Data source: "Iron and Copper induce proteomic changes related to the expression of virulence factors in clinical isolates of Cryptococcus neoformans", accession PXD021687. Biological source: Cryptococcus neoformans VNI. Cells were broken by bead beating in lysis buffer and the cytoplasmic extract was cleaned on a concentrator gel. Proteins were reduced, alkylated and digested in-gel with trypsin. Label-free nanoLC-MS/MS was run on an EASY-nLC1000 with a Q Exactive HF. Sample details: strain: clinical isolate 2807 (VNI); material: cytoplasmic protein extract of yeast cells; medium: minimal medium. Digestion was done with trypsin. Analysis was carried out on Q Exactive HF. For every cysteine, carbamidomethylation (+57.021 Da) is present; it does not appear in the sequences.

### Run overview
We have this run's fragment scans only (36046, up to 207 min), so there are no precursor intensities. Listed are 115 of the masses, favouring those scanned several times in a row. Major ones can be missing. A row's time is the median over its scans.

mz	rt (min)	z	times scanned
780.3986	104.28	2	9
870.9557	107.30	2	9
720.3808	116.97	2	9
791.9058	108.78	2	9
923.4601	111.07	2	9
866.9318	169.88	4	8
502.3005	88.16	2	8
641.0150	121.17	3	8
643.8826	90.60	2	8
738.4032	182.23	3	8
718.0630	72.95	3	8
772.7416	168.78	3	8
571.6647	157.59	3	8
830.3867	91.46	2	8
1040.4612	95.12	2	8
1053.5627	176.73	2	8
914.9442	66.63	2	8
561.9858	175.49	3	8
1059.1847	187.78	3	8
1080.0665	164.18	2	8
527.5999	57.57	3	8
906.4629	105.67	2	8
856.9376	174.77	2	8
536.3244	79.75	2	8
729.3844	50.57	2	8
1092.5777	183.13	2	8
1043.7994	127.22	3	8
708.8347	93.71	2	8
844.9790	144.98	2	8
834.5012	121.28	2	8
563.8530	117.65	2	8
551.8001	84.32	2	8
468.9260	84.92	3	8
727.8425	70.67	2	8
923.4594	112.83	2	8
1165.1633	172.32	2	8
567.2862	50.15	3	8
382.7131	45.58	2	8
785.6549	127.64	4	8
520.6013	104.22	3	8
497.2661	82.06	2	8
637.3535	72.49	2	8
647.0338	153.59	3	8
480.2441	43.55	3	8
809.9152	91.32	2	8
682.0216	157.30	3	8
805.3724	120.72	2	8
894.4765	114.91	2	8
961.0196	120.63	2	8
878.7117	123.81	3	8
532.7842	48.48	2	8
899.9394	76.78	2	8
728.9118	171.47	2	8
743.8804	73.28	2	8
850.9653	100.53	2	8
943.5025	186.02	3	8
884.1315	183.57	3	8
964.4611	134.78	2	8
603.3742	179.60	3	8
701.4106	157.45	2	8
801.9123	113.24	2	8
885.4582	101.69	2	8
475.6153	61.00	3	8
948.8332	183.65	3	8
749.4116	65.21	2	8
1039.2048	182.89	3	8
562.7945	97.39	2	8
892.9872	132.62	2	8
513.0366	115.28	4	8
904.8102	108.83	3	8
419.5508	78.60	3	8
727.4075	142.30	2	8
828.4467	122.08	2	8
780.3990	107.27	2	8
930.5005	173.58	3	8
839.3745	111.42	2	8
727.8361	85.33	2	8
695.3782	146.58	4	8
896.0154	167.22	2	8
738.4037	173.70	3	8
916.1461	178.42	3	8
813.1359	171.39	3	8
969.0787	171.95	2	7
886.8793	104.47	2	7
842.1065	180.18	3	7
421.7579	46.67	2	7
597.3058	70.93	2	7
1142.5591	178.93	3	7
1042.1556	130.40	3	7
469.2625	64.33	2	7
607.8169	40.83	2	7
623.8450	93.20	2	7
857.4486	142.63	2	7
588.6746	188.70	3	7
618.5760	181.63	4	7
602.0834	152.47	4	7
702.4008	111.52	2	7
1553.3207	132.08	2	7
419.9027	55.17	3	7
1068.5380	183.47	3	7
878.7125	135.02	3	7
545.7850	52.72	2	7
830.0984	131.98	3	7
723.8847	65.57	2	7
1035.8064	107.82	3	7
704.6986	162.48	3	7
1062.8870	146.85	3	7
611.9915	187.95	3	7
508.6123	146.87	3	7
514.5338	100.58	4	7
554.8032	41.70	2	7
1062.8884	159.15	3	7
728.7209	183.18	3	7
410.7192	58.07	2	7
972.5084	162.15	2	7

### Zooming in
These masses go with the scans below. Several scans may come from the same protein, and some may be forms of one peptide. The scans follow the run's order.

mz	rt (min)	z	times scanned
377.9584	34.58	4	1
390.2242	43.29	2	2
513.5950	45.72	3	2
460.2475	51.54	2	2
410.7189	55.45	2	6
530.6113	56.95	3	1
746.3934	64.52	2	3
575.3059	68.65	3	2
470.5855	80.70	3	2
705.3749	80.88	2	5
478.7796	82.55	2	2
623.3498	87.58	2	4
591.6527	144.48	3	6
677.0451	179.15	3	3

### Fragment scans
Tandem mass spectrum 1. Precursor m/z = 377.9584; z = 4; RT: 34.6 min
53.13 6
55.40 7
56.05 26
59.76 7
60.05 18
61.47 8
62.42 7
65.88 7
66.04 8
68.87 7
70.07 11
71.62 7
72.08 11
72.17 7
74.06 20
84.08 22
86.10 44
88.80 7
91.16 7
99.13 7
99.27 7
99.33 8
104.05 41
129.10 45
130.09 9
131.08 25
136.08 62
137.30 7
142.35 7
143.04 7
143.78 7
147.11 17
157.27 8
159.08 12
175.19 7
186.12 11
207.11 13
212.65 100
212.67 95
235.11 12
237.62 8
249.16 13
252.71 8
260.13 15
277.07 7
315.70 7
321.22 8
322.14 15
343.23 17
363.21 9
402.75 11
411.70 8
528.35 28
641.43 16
Labelled peaks: 147.11 = y1 +K, 74.06 = y1++, 343.23 = y3 +PV, 528.35 = y5 +GK, 641.43 = y6 +L, 321.22 = y6++, 402.75 = y7++ +Y, 129.10 = y1-H2O, 130.09 = y1-NH3, 322.14 = int SAY, 60.05 = imm S, 70.07 = imm P, 72.08 = imm V, 84.08 = imm K-NH3, 86.10 = imm L/I, 104.05 = imm M, 136.08 = imm Y
Leading candidate: MKDTASAYLGKPVK (high, 90%)
From: Iron-sulfur cluster biogenesis chaperone, mitochondrial (CNAG_05199, J9VPF5)

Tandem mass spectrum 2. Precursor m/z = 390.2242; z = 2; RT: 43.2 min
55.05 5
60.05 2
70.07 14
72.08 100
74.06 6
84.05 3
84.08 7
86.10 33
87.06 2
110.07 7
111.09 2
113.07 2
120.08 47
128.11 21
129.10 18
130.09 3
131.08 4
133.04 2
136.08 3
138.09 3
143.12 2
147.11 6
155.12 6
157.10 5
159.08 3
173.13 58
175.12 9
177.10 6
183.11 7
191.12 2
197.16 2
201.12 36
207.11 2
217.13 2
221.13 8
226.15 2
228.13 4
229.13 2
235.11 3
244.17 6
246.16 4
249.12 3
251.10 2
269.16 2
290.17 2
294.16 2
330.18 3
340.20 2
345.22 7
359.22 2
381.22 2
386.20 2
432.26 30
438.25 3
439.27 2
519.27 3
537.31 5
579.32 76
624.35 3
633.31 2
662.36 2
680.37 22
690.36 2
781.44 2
Labelled peaks: 175.12 = y1 +R, 246.16 = y2 +A, 345.22 = y3 +V, 432.26 = y4 +S, 579.32 = y5 +F, 290.17 = y5++, 680.37 = y6 +T, 201.12 = b2 +VT, 229.13 = y2-NH3, 662.36 = y6-H2O, 183.11 = b2-H2O, 330.18 = b3-H2O, 173.13 = a2, 381.22 = parent-H2O++, 207.11 = int FS-CO, 221.13 = int TF-CO, 235.11 = int FS, 249.12 = int TF, 60.05 = imm S, 72.08 = imm V, 74.06 = imm T, 120.08 = imm F
Leading candidate: VTFSVAR (very high, 99%)
From: Aminotransferase class I/classII large domain-containing protein (CNAG_01865, J9VXD3)

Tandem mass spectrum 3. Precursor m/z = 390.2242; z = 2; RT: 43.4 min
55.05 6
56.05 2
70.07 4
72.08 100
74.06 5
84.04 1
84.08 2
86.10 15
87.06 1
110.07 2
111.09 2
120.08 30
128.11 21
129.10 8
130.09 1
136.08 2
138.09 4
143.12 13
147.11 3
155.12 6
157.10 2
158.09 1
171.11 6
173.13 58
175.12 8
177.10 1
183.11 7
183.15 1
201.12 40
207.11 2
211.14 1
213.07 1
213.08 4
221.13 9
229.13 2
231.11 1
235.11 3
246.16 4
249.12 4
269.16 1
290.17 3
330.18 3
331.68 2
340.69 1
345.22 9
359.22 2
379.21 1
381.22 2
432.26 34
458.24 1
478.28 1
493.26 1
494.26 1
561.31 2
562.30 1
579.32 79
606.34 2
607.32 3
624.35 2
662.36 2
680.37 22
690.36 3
Same precursor as scan 2 and at about the same time. Shared peaks include that scan's b2, y1, y2, y3, y4, y5, y5++ and y6.
Labelled peaks: 175.12 = y1 +R, 246.16 = y2 +A, 345.22 = y3 +V, 432.26 = y4 +S, 579.32 = y5 +F, 290.17 = y5++, 680.37 = y6 +T, 340.69 = y6++, 201.12 = b2 +VT, 158.09 = y1-NH3, 229.13 = y2-NH3, 561.31 = y5-H2O, 562.30 = y5-NH3, 662.36 = y6-H2O, 331.68 = y6-H2O++, 183.11 = b2-H2O, 330.18 = b3-H2O, 173.13 = a2, 381.22 = parent-H2O++, 143.12 = int VA-CO, 171.11 = int VA, 207.11 = int FS-CO, 221.13 = int TF-CO, 231.11 = int TF-H2O, 235.11 = int FS, 249.12 = int TF, 72.08 = imm V, 74.06 = imm T, 120.08 = imm F
Leading candidate: VTFSVAR (very high, 99%)
From: Aminotransferase class I/classII large domain-containing protein (CNAG_01865, J9VXD3)

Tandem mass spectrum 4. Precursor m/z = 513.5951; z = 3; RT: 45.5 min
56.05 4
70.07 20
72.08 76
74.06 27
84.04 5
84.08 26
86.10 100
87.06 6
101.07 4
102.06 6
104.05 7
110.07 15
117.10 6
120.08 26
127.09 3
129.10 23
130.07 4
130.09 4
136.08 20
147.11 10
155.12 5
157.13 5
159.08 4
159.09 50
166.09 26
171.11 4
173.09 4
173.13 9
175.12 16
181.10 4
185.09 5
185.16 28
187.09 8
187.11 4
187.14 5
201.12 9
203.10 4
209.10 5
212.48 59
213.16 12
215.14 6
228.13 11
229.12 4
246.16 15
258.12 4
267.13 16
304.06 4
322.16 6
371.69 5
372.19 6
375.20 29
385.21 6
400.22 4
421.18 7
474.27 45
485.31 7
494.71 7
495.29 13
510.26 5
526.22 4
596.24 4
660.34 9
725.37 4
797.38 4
Labelled peaks: 175.12 = y1 +R, 246.16 = y2 +A, 375.20 = y3 +E, 474.27 = y4 +V, 660.34 = y5 +W, 213.16 = b2 +IV, 322.16 = y5-NH3++, 185.16 = a2, 171.11 = int VA, 201.12 = int VE-CO, 209.10 = int AH, 229.12 = int VE, 258.12 = int AW, 72.08 = imm V, 74.06 = imm T, 84.04 = imm E-H2O, 86.10 = imm L/I, 87.06 = imm N, 102.06 = imm E, 110.07 = imm H, 159.09 = imm W
Leading candidate: IVAHTNGDAWVEAR (high, 90%)
From: Iron-sulfur cluster biogenesis chaperone, mitochondrial (CNAG_05199, J9VPF5)

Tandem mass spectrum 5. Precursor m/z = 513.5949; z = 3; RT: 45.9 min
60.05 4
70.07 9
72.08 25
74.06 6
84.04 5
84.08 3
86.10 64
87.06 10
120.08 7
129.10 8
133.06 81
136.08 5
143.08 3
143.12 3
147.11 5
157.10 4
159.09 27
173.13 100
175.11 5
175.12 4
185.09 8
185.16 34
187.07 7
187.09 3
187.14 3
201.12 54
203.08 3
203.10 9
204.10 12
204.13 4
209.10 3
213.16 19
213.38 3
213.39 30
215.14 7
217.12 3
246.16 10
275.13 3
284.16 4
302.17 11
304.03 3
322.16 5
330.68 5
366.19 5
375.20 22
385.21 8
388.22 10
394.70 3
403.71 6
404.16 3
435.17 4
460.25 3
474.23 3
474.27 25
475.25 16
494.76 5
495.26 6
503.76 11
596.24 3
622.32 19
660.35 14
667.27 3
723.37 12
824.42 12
Same precursor as scan 4 and at about the same time. The peaks in common include scan 4's b2, y1, y2, y3, y4 and y5.
Labelled peaks: 175.12 = y1 +R, 246.16 = y2 +A, 375.20 = y3 +E, 474.27 = y4 +V, 660.35 = y5 +W, 330.68 = y5++, 213.16 = b2 +IV, 322.16 = y5-NH3++, 185.16 = a2, 72.08 = imm V, 74.06 = imm T, 84.04 = imm E-H2O, 86.10 = imm L/I, 87.06 = imm N, 159.09 = imm W
Leading candidate: IVAHTNGDAWVEAR (very high, 99%)
From: Iron-sulfur cluster biogenesis chaperone, mitochondrial (CNAG_05199, J9VPF5)

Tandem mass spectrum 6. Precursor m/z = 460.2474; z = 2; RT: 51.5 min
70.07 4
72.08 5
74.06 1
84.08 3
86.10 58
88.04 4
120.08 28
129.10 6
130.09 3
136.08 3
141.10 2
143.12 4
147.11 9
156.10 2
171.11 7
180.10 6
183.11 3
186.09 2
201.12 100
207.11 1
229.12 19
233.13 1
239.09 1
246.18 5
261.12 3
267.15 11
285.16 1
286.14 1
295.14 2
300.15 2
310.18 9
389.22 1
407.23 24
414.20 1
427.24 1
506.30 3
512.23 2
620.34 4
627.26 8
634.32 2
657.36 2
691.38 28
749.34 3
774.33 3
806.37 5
Labelled peaks: 147.11 = y1 +K, 310.18 = y2 +Y, 407.23 = y3 +P, 506.30 = y4 +V, 620.34 = y5 +N, 691.38 = y6 +A, 229.12 = b2 +DI, 300.15 = b3 +A, 414.20 = b4 +N, 129.10 = y1-H2O, 130.09 = y1-NH3, 389.22 = y3-H2O, 88.04 = a1, 201.12 = a2, 186.09 = int AN, 233.13 = int PY-CO, 261.12 = int PY, 285.16 = int ANV, 70.07 = imm P, 72.08 = imm V, 84.08 = imm K-NH3, 86.10 = imm L/I, 136.08 = imm Y
Leading candidate: DIANVPYK (very high, 99%)
From: Iron-sulfur cluster biogenesis chaperone, mitochondrial (CNAG_05199, J9VPF5)

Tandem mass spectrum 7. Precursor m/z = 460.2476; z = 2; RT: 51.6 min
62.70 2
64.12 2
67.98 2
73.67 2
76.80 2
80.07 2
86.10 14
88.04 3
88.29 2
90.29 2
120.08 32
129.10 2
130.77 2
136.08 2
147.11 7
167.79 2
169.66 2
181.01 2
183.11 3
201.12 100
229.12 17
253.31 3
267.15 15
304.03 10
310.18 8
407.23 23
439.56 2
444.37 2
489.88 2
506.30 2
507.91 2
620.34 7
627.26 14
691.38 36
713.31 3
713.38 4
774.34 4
The same precursor as scan 6 and at about the same time. Shared peaks include scan 6's b2, y1, y2, y3, y4, y5 and y6.
Labelled peaks: 147.11 = y1 +K, 310.18 = y2 +Y, 407.23 = y3 +P, 506.30 = y4 +V, 620.34 = y5 +N, 691.38 = y6 +A, 229.12 = b2 +DI, 129.10 = y1-H2O, 88.04 = a1, 201.12 = a2, 86.10 = imm L/I, 136.08 = imm Y
Leading candidate: DIANVPYK (very high, 99%)
From: Iron-sulfur cluster biogenesis chaperone, mitochondrial (CNAG_05199, J9VPF5)

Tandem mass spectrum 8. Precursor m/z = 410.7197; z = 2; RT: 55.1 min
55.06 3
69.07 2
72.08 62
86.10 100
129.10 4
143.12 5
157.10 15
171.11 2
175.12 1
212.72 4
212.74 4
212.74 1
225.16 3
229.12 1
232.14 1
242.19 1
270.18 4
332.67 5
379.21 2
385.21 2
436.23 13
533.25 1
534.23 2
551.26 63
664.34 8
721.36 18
Labelled peaks: no ion series assigned
Leading candidate: unassigned

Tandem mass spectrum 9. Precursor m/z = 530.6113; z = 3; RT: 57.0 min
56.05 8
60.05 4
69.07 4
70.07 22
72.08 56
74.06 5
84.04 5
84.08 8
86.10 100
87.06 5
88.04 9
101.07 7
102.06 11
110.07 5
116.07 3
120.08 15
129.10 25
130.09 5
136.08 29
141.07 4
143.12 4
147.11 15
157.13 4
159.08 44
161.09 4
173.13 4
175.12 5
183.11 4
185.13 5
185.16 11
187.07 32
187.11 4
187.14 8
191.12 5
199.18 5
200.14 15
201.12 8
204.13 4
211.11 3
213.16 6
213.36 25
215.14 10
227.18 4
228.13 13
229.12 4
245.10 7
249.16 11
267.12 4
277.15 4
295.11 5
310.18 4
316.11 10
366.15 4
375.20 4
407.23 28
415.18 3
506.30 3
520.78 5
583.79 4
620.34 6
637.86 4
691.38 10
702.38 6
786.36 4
Relative to scan 7, the neutral mass is about 670.33 Da heavier. Shared peaks include that scan's y1, y2, y3, y4, y5 and y6.
Labelled peaks: 147.11 = y1 +K, 74.06 = y1++, 310.18 = y2 +Y, 407.23 = y3 +P, 506.30 = y4 +V, 620.34 = y5 +N, 691.38 = y6 +A, 637.86 = y11++, 702.38 = y12++ +E, 187.07 = b2 +DA, 316.11 = b3 +E, 415.18 = b4 +V, 786.36 = b7 +QKD, 129.10 = y1-H2O, 130.09 = y1-NH3, 583.79 = b11-NH3++, 88.04 = a1, 159.08 = a2, 157.13 = int IA-CO, 185.13 = int IA, 200.14 = int VQ-CO, 201.12 = int EV-CO, 211.11 = int EV-H2O, 228.13 = int VQ, 229.12 = int EV, 70.07 = imm P, 72.08 = imm V, 84.04 = imm E-H2O, 84.08 = imm K-NH3, 86.10 = imm L/I, 87.06 = imm N, 101.07 = imm Q, 102.06 = imm E, 136.08 = imm Y
Leading candidate: DAEVQKDIANVPYK (very high, 99%)
From: Iron-sulfur cluster biogenesis chaperone, mitochondrial (CNAG_05199, J9VPF5)

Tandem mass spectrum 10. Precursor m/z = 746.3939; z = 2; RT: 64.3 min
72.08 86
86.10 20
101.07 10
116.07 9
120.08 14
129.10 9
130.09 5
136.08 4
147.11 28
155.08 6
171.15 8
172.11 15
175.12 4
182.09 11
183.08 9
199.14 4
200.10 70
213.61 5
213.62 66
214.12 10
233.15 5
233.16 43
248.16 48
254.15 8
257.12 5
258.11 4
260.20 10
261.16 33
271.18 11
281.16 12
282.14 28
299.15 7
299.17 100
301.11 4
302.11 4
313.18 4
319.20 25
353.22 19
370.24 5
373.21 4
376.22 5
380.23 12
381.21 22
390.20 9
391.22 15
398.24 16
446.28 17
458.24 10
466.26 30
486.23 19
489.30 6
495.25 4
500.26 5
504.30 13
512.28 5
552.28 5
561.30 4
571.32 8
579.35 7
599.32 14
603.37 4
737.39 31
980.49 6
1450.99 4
Labelled peaks: 147.11 = y1 +K, 248.16 = y2 +T, 319.20 = y3 +A, 466.26 = y4 +F, 579.35 = y5 +I, 980.49 = y9, 200.10 = b2 +QA, 299.17 = b3 +V, 398.24 = b4 +V, 512.28 = b5 +N, 129.10 = y1-H2O, 130.09 = y1-NH3, 182.09 = b2-H2O, 183.08 = b2-NH3, 281.16 = b3-H2O, 282.14 = b3-NH3, 380.23 = b4-H2O, 381.21 = b4-NH3, 495.25 = b5-NH3, 552.28 = b6-NH3, 101.07 = a1, 172.11 = a2, 271.18 = a3, 370.24 = a4, 737.39 = parent-H2O++, 171.15 = int VV-CO, 199.14 = int VV, 214.12 = int VN, 233.16 = int IF-CO, 261.16 = int IF, 301.11 = int NGE, 313.18 = int VVN, 72.08 = imm V, 86.10 = imm L/I, 120.08 = imm F
Leading candidate: QAVVNGENTIFATK (very high, 99%)
From: Iron-sulfur cluster biogenesis chaperone, mitochondrial (CNAG_05199, J9VPF5)

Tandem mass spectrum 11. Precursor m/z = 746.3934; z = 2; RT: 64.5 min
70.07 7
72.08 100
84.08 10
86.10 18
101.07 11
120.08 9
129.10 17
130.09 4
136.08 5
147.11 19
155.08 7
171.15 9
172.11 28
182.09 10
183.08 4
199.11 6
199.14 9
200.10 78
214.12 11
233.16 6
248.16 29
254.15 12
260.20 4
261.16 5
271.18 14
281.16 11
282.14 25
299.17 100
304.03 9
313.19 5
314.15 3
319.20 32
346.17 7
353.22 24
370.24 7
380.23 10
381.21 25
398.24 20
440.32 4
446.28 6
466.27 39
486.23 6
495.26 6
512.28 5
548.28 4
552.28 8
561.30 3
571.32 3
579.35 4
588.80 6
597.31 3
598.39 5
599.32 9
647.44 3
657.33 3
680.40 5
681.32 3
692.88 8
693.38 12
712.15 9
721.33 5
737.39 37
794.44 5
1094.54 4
The same precursor as scan 10 and at about the same time. The peaks in common include that scan's b3, b4, b5, y1, y2, y3, y4 and y5.
Labelled peaks: 147.11 = y1 +K, 248.16 = y2 +T, 319.20 = y3 +A, 466.27 = y4 +F, 579.35 = y5 +I, 680.40 = y6 +T, 794.44 = y7 +N, 1094.54 = y10 +NGE, 597.31 = y11++ +V, 200.10 = b2 +QA, 299.17 = b3 +V, 398.24 = b4 +V, 512.28 = b5 +N, 129.10 = y1-H2O, 130.09 = y1-NH3, 588.80 = y11-NH3++, 182.09 = b2-H2O, 183.08 = b2-NH3, 281.16 = b3-H2O, 282.14 = b3-NH3, 380.23 = b4-H2O, 381.21 = b4-NH3, 495.26 = b5-NH3, 552.28 = b6-NH3, 681.32 = b7-NH3, 101.07 = a1, 172.11 = a2, 271.18 = a3, 370.24 = a4, 737.39 = parent-H2O++, 171.15 = int VV-CO, 199.14 = int VV, 214.12 = int VN, 233.16 = int IF-CO, 261.16 = int IF, 313.19 = int VVN, 72.08 = imm V, 84.08 = imm K-NH3, 86.10 = imm L/I, 120.08 = imm F
Leading candidate: QAVVNGENTIFATK (very high, 99%)
From: Iron-sulfur cluster biogenesis chaperone, mitochondrial (CNAG_05199, J9VPF5)

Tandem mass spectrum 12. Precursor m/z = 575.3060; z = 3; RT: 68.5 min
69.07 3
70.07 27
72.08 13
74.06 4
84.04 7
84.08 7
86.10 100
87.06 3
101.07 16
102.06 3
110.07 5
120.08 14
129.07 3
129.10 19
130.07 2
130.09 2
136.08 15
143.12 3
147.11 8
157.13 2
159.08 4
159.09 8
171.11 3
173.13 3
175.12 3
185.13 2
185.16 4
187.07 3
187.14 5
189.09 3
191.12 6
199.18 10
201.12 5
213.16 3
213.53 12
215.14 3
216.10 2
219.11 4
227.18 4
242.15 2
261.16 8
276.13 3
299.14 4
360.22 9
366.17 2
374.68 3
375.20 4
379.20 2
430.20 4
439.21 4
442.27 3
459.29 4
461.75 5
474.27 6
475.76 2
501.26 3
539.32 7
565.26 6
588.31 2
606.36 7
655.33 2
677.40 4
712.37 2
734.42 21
Labelled peaks: 147.11 = y1 +K, 74.06 = y1++, 261.16 = y2 +N, 360.22 = y3 +V, 459.29 = y4 +V, 606.36 = y5 +F, 677.40 = y6 +A, 734.42 = y7 +G, 187.07 = b2 +GE, 565.26 = b5 +KYS, 439.21 = b8++ +PSQ, 129.10 = y1-H2O, 130.09 = y1-NH3, 442.27 = y4-NH3, 366.17 = b7-H2O++, 430.20 = b8-H2O++, 159.08 = a2, 129.07 = int GA, 143.12 = int IG-CO, 171.11 = int IG, 191.12 = int AF-CO, 216.10 = int SQ, 219.11 = int AF, 242.15 = int QI, 276.13 = int GAF, 375.20 = int GAFV, 379.20 = int KYS, 70.07 = imm P, 72.08 = imm V, 84.04 = imm E-H2O, 84.08 = imm K-NH3, 86.10 = imm L/I, 87.06 = imm N, 101.07 = imm Q, 102.06 = imm E, 120.08 = imm F, 136.08 = imm Y
Leading candidate: GEKYSPSQIGAFVVNK (very high, 99%)
From: Iron-sulfur cluster biogenesis chaperone, mitochondrial (CNAG_05199, J9VPF5)

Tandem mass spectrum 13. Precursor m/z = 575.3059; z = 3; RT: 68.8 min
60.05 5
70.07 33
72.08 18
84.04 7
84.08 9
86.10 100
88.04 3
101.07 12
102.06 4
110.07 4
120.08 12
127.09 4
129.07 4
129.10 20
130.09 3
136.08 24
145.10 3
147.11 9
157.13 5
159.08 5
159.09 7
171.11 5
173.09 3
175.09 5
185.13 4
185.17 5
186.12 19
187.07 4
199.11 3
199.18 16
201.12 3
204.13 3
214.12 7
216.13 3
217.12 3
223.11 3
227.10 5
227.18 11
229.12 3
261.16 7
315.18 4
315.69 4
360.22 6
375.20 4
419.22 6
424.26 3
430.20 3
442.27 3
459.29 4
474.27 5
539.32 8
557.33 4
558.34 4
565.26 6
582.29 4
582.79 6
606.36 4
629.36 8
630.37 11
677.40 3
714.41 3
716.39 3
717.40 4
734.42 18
Same precursor as scan 12 and at about the same time. Shared peaks include that scan's b5, y1, y2, y3, y4, y5, y6 and y7.
Labelled peaks: 147.11 = y1 +K, 261.16 = y2 +N, 360.22 = y3 +V, 459.29 = y4 +V, 606.36 = y5 +F, 677.40 = y6 +A, 734.42 = y7 +G, 424.26 = y8++ +I, 187.07 = b2 +GE, 565.26 = b5 +KYS, 129.10 = y1-H2O, 130.09 = y1-NH3, 442.27 = y4-NH3, 717.40 = y7-NH3, 430.20 = b8-H2O++, 159.08 = a2, 129.07 = int GA, 171.11 = int IG, 186.12 = int VN-CO, 214.12 = int VN, 375.20 = int GAFV, 60.05 = imm S, 70.07 = imm P, 72.08 = imm V, 84.04 = imm E-H2O, 84.08 = imm K-NH3, 86.10 = imm L/I, 101.07 = imm Q, 102.06 = imm E, 120.08 = imm F, 136.08 = imm Y
Leading candidate: GEKYSPSQIGAFVVNK (very high, 99%)
From: Iron-sulfur cluster biogenesis chaperone, mitochondrial (CNAG_05199, J9VPF5)

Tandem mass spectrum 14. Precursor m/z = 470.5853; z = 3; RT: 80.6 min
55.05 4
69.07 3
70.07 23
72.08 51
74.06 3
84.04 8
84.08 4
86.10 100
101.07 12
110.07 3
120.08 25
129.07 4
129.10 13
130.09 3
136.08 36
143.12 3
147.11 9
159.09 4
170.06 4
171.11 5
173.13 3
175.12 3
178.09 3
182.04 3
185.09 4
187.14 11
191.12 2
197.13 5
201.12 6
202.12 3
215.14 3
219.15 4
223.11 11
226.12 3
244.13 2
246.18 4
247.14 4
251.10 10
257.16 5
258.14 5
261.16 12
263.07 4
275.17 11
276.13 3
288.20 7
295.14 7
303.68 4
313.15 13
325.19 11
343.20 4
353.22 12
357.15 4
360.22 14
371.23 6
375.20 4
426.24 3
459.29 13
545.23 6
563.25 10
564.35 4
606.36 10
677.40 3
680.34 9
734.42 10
Compared with scan 13, the neutral mass is about 314.16 Da lighter. Shared peaks include that scan's y1, y2, y3, y4, y5, y6 and y7. Moved by the same mass: that scan's b5 to 251.10 (b2 here).
Labelled peaks: 147.11 = y1 +K, 74.06 = y1++, 261.16 = y2 +N, 360.22 = y3 +V, 459.29 = y4 +V, 606.36 = y5 +F, 303.68 = y5++, 677.40 = y6 +A, 734.42 = y7 +G, 251.10 = b2 +YS, 563.25 = b5 +PSQ, 129.10 = y1-H2O, 130.09 = y1-NH3, 244.13 = y2-NH3, 343.20 = y3-NH3, 545.23 = b5-H2O, 223.11 = a2, 129.07 = int GA, 143.12 = int IG-CO, 171.11 = int IG, 185.09 = int SP, 219.15 = int FV-CO, 247.14 = int FV, 276.13 = int GAF, 295.14 = int PSQ-H2O, 313.15 = int PSQ, 375.20 = int GAFV, 426.24 = int PSQI, 70.07 = imm P, 72.08 = imm V, 84.04 = imm Q-NH3, 84.08 = imm K-NH3, 86.10 = imm L/I, 101.07 = imm Q, 120.08 = imm F, 136.08 = imm Y
Leading candidate: YSPSQIGAFVVNK (very high, 99%)
From: Iron-sulfur cluster biogenesis chaperone, mitochondrial (CNAG_05199, J9VPF5)

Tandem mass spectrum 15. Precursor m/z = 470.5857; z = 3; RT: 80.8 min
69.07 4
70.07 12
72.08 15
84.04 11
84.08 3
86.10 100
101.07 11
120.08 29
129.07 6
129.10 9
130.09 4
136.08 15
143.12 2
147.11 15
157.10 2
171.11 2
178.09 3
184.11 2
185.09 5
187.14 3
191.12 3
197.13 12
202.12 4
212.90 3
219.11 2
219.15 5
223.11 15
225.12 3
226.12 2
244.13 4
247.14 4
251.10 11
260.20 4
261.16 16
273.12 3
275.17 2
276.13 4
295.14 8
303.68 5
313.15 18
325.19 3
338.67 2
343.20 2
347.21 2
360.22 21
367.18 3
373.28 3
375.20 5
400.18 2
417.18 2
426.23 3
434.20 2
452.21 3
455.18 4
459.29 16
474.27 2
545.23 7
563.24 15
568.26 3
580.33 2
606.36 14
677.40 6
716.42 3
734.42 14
The same precursor as scan 14 and at about the same time. Shared peaks include that scan's y1, y2, y3, y4, y5, y5++, y6 and y7.
Labelled peaks: 147.11 = y1 +K, 261.16 = y2 +N, 360.22 = y3 +V, 459.29 = y4 +V, 606.36 = y5 +F, 303.68 = y5++, 677.40 = y6 +A, 734.42 = y7 +G, 580.33 = y11++, 251.10 = b2 +YS, 563.24 = b5 +PSQ, 129.10 = y1-H2O, 130.09 = y1-NH3, 244.13 = y2-NH3, 343.20 = y3-NH3, 417.18 = b4-H2O, 545.23 = b5-H2O, 223.11 = a2, 129.07 = int GA, 143.12 = int IG-CO, 157.10 = int SP-CO, 171.11 = int IG, 185.09 = int SP, 191.12 = int AF-CO, 219.11 = int AF, 219.15 = int FV-CO, 247.14 = int FV, 276.13 = int GAF, 295.14 = int PSQ-H2O, 313.15 = int PSQ, 375.20 = int GAFV, 400.18 = int SPSQ, 426.23 = int PSQI, 70.07 = imm P, 72.08 = imm V, 84.04 = imm Q-NH3, 84.08 = imm K-NH3, 86.10 = imm L/I, 101.07 = imm Q, 120.08 = imm F, 136.08 = imm Y
Leading candidate: YSPSQIGAFVVNK (very high, 99%)
From: Iron-sulfur cluster biogenesis chaperone, mitochondrial (CNAG_05199, J9VPF5)

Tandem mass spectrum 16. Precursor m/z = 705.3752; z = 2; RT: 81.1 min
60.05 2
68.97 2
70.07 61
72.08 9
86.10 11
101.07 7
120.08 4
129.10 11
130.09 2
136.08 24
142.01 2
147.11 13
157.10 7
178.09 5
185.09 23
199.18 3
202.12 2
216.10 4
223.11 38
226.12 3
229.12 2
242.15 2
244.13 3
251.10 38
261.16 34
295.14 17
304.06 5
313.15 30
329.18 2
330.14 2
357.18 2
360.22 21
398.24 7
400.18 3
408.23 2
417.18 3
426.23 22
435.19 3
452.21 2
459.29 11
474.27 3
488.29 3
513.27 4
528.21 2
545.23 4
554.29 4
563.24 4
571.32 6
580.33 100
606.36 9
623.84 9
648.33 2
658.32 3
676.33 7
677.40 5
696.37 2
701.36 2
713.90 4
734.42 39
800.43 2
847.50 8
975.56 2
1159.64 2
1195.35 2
Same neutral mass as scan 15, at another charge and at about the same time. The peaks in common include scan 15's y1, y2, y3, y4, y5, y6, y7 and y11++.
Labelled peaks: 147.11 = y1 +K, 261.16 = y2 +N, 360.22 = y3 +V, 459.29 = y4 +V, 606.36 = y5 +F, 677.40 = y6 +A, 734.42 = y7 +G, 847.50 = y8 +I, 975.56 = y9 +Q, 488.29 = y9++, 1159.64 = y11 +PS, 580.33 = y11++, 623.84 = y12++ +S, 251.10 = b2 +YS, 435.19 = b4 +PS, 563.24 = b5 +Q, 676.33 = b6 +I, 129.10 = y1-H2O, 130.09 = y1-NH3, 244.13 = y2-NH3, 571.32 = y11-H2O++, 330.14 = b3-H2O, 417.18 = b4-H2O, 545.23 = b5-H2O, 658.32 = b6-H2O, 223.11 = a2, 648.33 = a6, 696.37 = parent-H2O++, 157.10 = int SP-CO, 185.09 = int SP, 216.10 = int SQ, 242.15 = int QI, 295.14 = int PSQ-H2O, 313.15 = int PSQ, 329.18 = int SQI, 400.18 = int SPSQ, 426.23 = int PSQI, 554.29 = int PSQIGA, 60.05 = imm S, 70.07 = imm P, 72.08 = imm V, 86.10 = imm L/I, 101.07 = imm Q, 120.08 = imm F, 136.08 = imm Y
Leading candidate: YSPSQIGAFVVNK (very high, 99%)
From: Iron-sulfur cluster biogenesis chaperone, mitochondrial (CNAG_05199, J9VPF5)

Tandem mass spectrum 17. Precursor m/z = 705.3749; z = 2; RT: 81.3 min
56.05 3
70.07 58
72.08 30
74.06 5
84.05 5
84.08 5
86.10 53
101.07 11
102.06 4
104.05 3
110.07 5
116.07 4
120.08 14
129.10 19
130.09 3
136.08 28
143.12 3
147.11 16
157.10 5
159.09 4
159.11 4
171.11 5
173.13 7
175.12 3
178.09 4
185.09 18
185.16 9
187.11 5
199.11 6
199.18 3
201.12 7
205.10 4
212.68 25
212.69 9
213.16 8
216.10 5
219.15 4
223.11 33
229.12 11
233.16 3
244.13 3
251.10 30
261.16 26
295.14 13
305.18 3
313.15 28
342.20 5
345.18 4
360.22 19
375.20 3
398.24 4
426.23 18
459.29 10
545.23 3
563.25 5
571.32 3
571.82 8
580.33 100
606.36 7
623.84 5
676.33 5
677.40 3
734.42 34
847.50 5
The same neutral mass as scan 15, in a different charge state and at about the same time. Shared peaks include scan 15's y1, y2, y3, y4, y5, y6, y7 and y11++.
Labelled peaks: 147.11 = y1 +K, 261.16 = y2 +N, 360.22 = y3 +V, 459.29 = y4 +V, 606.36 = y5 +F, 677.40 = y6 +A, 734.42 = y7 +G, 847.50 = y8 +I, 580.33 = y11++ +PSQ, 623.84 = y12++ +S, 251.10 = b2 +YS, 563.25 = b5 +PSQ, 676.33 = b6 +I, 129.10 = y1-H2O, 130.09 = y1-NH3, 244.13 = y2-NH3, 571.32 = y11-H2O++, 571.82 = y11-NH3++, 545.23 = b5-H2O, 223.11 = a2, 143.12 = int IG-CO, 157.10 = int SP-CO, 171.11 = int IG, 185.09 = int SP, 216.10 = int SQ, 295.14 = int PSQ-H2O, 313.15 = int PSQ, 375.20 = int GAFV, 426.23 = int PSQI, 70.07 = imm P, 72.08 = imm V, 84.05 = imm Q-NH3, 84.08 = imm K-NH3, 86.10 = imm L/I, 101.07 = imm Q, 120.08 = imm F, 136.08 = imm Y
Leading candidate: YSPSQIGAFVVNK (very high, 99%)
From: Iron-sulfur cluster biogenesis chaperone, mitochondrial (CNAG_05199, J9VPF5)

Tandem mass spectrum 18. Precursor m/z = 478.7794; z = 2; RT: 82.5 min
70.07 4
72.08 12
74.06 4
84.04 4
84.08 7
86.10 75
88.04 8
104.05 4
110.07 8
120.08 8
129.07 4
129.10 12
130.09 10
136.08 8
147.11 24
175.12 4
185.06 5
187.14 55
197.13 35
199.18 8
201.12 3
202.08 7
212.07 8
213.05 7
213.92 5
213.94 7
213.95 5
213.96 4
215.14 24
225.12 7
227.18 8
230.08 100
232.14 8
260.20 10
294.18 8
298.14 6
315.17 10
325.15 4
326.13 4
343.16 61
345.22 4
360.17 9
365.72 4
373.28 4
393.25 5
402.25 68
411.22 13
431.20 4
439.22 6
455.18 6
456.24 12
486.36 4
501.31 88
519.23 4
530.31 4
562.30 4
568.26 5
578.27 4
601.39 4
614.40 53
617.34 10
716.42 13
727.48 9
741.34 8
Labelled peaks: 175.12 = y1 +R, 232.14 = y2 +G, 345.22 = y3 +L, 402.25 = y4 +G, 501.31 = y5 +V, 614.40 = y6 +L, 727.48 = y7 +L, 230.08 = b2 +DN, 343.16 = b3 +L, 456.24 = b4 +L, 212.07 = b2-H2O, 213.05 = b2-NH3, 325.15 = b3-H2O, 326.13 = b3-NH3, 439.22 = b4-NH3, 88.04 = a1, 202.08 = a2, 315.17 = a3, 199.18 = int LL-CO, 227.18 = int LL, 72.08 = imm V, 86.10 = imm L/I
Leading candidate: DNLLVGLGR (very high, 99%)
From: Aminotransferase class I/classII large domain-containing protein (CNAG_01865, J9VXD3)
Likely co-fragmented peptide: EIDDLLIK [z=2] - 147.11 = y1, 260.20 = y2, 373.28 = y3, 486.36 = y4, 601.39 = y5, 716.42 = y6

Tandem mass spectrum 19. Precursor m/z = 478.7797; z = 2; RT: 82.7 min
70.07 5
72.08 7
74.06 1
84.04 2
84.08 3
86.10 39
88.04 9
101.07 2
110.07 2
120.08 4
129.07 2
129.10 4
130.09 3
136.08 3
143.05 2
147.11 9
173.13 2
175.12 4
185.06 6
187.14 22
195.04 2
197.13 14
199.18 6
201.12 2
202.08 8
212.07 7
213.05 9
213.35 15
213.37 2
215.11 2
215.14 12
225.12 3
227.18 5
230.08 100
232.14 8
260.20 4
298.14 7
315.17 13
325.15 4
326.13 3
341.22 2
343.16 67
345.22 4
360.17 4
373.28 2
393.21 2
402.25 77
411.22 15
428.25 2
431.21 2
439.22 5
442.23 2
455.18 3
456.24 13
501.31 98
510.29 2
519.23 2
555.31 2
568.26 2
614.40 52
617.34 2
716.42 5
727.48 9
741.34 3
Same precursor as scan 18 and at about the same time. Shared peaks include scan 18's b4, y1, y2, y3, y4, y5, y6 and y7.
Labelled peaks: 175.12 = y1 +R, 232.14 = y2 +G, 345.22 = y3 +L, 402.25 = y4 +G, 501.31 = y5 +V, 614.40 = y6 +L, 727.48 = y7 +L, 230.08 = b2 +DN, 343.16 = b3 +L, 456.24 = b4 +L, 555.31 = b5 +V, 215.11 = y2-NH3, 212.07 = b2-H2O, 213.05 = b2-NH3, 325.15 = b3-H2O, 326.13 = b3-NH3, 439.22 = b4-NH3, 88.04 = a1, 202.08 = a2, 315.17 = a3, 428.25 = a4, 199.18 = int LL-CO, 227.18 = int LL, 341.22 = int NLL, 72.08 = imm V, 86.10 = imm L/I
Leading candidate: DNLLVGLGR (very high, 99%)
From: Aminotransferase class I/classII large domain-containing protein (CNAG_01865, J9VXD3)

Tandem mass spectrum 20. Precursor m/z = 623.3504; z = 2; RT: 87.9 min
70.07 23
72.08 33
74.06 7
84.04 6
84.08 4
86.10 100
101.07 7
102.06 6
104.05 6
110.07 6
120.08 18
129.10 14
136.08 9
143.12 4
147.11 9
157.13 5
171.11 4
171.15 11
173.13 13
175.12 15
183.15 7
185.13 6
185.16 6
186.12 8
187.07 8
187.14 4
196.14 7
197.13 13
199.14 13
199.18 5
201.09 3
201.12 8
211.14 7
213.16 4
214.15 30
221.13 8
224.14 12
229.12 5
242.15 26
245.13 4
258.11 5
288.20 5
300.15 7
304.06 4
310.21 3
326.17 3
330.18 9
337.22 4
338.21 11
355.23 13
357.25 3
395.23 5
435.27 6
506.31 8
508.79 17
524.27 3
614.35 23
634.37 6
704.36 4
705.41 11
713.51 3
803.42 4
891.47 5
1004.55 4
Labelled peaks: 175.12 = y1 +R, 288.20 = y2 +I, 435.27 = y3 +F, 506.31 = y4 +A, 634.37 = y5 +Q, 705.41 = y6 +A, 891.47 = y8 +GE, 1004.55 = y9 +L, 242.15 = b2 +QL, 355.23 = b3 +L, 224.14 = b2-H2O, 337.22 = b3-H2O, 338.21 = b3-NH3, 395.23 = b4-NH3, 524.27 = b5-NH3, 101.07 = a1, 214.15 = a2, 614.35 = parent-H2O++, 143.12 = int LG-CO, 171.11 = int LG, 187.07 = int GE, 201.09 = int EA, 258.11 = int GEA, 300.15 = int LGE, 84.04 = imm E-H2O, 86.10 = imm L/I, 102.06 = imm E, 120.08 = imm F
Leading candidate: QLLGEAQAFIR (very high, 99%)
From: Aminotransferase class I/classII large domain-containing protein (CNAG_01865, J9VXD3)

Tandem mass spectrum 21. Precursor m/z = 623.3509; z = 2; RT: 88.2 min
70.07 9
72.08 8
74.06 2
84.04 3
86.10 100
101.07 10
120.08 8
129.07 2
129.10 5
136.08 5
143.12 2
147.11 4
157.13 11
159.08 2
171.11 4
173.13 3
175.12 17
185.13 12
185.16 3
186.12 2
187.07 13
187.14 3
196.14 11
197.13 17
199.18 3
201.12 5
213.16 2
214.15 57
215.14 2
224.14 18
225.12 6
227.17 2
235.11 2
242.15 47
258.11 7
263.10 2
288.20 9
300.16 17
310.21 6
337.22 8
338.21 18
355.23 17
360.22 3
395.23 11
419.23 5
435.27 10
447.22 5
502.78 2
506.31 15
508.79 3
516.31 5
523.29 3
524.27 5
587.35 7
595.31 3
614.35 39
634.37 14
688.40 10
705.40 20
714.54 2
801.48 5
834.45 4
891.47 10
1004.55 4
The same precursor as scan 20 and at about the same time. The peaks in common include that scan's y1, y2, y3, y4, y5, y6, y8 and y9.
Labelled peaks: 175.12 = y1 +R, 288.20 = y2 +I, 435.27 = y3 +F, 506.31 = y4 +A, 634.37 = y5 +Q, 705.40 = y6 +A, 834.45 = y7 +E, 891.47 = y8 +G, 1004.55 = y9 +L, 502.78 = y9++, 242.15 = b2 +QL, 355.23 = b3 +L, 224.14 = b2-H2O, 225.12 = b2-NH3, 337.22 = b3-H2O, 338.21 = b3-NH3, 395.23 = b4-NH3, 523.29 = b5-H2O, 524.27 = b5-NH3, 595.31 = b6-NH3, 101.07 = a1, 214.15 = a2, 614.35 = parent-H2O++, 143.12 = int LG-CO, 159.08 = int GE-CO, 171.11 = int LG, 187.07 = int GE, 199.18 = int LL-CO, 227.17 = int LL, 258.11 = int GEA, 300.16 = int LGE, 84.04 = imm E-H2O, 86.10 = imm L/I, 120.08 = imm F
Leading candidate: QLLGEAQAFIR (very high, 99%)
From: Aminotransferase class I/classII large domain-containing protein (CNAG_01865, J9VXD3)

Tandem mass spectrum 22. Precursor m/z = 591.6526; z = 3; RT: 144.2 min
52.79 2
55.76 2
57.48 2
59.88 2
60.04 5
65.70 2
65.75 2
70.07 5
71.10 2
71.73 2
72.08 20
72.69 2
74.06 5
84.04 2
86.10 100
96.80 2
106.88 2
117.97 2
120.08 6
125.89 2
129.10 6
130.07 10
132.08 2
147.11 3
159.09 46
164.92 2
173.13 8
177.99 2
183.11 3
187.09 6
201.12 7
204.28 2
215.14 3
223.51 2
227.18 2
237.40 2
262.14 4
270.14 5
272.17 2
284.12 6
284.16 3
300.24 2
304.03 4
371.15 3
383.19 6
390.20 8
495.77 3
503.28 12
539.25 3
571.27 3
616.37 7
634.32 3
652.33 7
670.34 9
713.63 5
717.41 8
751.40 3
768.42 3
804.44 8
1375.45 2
Labelled peaks: 147.11 = y1 +K, 74.06 = y1++, 262.14 = y2 +D, 390.20 = y3 +Q, 503.28 = y4 +L, 616.37 = y5 +L, 717.41 = y6 +T, 804.44 = y7 +S, 495.77 = y8++ +W, 201.12 = b2 +LS, 571.27 = b6, 670.34 = b7 +V, 129.10 = y1-H2O, 187.09 = y3-NH3++, 183.11 = b2-H2O, 270.14 = b3-H2O, 652.33 = b7-H2O, 173.13 = a2, 215.14 = int TL, 227.18 = int LL, 284.12 = int PAD, 371.15 = int SPAD, 383.19 = int PADV, 60.04 = imm S, 70.07 = imm P, 72.08 = imm V, 84.04 = imm Q-NH3, 86.10 = imm L/I, 159.09 = imm W
Leading candidate: LSSPADVIWSTLLQDK (very high, 99%)
From: Aminotransferase class I/classII large domain-containing protein (CNAG_01865, J9VXD3)

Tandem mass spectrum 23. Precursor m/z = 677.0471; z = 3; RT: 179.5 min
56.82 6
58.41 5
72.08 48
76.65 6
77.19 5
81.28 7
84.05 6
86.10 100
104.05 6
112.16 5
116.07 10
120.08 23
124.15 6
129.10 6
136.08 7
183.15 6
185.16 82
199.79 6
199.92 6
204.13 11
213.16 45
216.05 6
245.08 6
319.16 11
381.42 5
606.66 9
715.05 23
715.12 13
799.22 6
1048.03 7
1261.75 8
Labelled peaks: no ion series assigned
Leading candidate: not identified

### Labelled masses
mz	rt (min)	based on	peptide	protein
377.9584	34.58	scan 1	MKDTASAYLGKPVK	Iron-sulfur cluster biogenesis chaperone, mitochondrial (J9VPF5)
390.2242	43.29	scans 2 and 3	VTFSVAR	Aminotransferase class I/classII large domain-containing protein (J9VXD3)
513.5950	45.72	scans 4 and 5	IVAHTNGDAWVEAR	Iron-sulfur cluster biogenesis chaperone, mitochondrial (J9VPF5)
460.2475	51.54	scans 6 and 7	DIANVPYK	Iron-sulfur cluster biogenesis chaperone, mitochondrial (J9VPF5)
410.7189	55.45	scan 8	unlabelled	-
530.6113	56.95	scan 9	DAEVQKDIANVPYK	Iron-sulfur cluster biogenesis chaperone, mitochondrial (J9VPF5)
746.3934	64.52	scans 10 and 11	QAVVNGENTIFATK	Iron-sulfur cluster biogenesis chaperone, mitochondrial (J9VPF5)
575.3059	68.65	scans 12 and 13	GEKYSPSQIGAFVVNK	Iron-sulfur cluster biogenesis chaperone, mitochondrial (J9VPF5)
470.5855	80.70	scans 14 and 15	YSPSQIGAFVVNK	Iron-sulfur cluster biogenesis chaperone, mitochondrial (J9VPF5)
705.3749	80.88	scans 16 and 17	YSPSQIGAFVVNK	Iron-sulfur cluster biogenesis chaperone, mitochondrial (J9VPF5)
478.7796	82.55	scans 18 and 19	DNLLVGLGR	Aminotransferase class I/classII large domain-containing protein (J9VXD3)
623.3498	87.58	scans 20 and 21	QLLGEAQAFIR	Aminotransferase class I/classII large domain-containing protein (J9VXD3)
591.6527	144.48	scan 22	LSSPADVIWSTLLQDK	Aminotransferase class I/classII large domain-containing protein (J9VXD3)
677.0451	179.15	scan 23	unlabelled	-

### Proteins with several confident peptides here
- Scans 1, 4, 5, 6, 7, 9, 10, 11, 12, 13, 14, 15, 16 and 17: 7 peptides of Iron-sulfur cluster biogenesis chaperone, mitochondrial (CNAG_05199, J9VPF5). These scans cover residues 95-108 and 117-174 of its 670 residues.
- Scans 2, 3, 18, 19, 20, 21 and 22: 4 peptides of Aminotransferase class I/classII large domain-containing protein (CNAG_01865, J9VXD3). These scans cover residues 417-432, 444-454 and 519-534 of its 546 residues.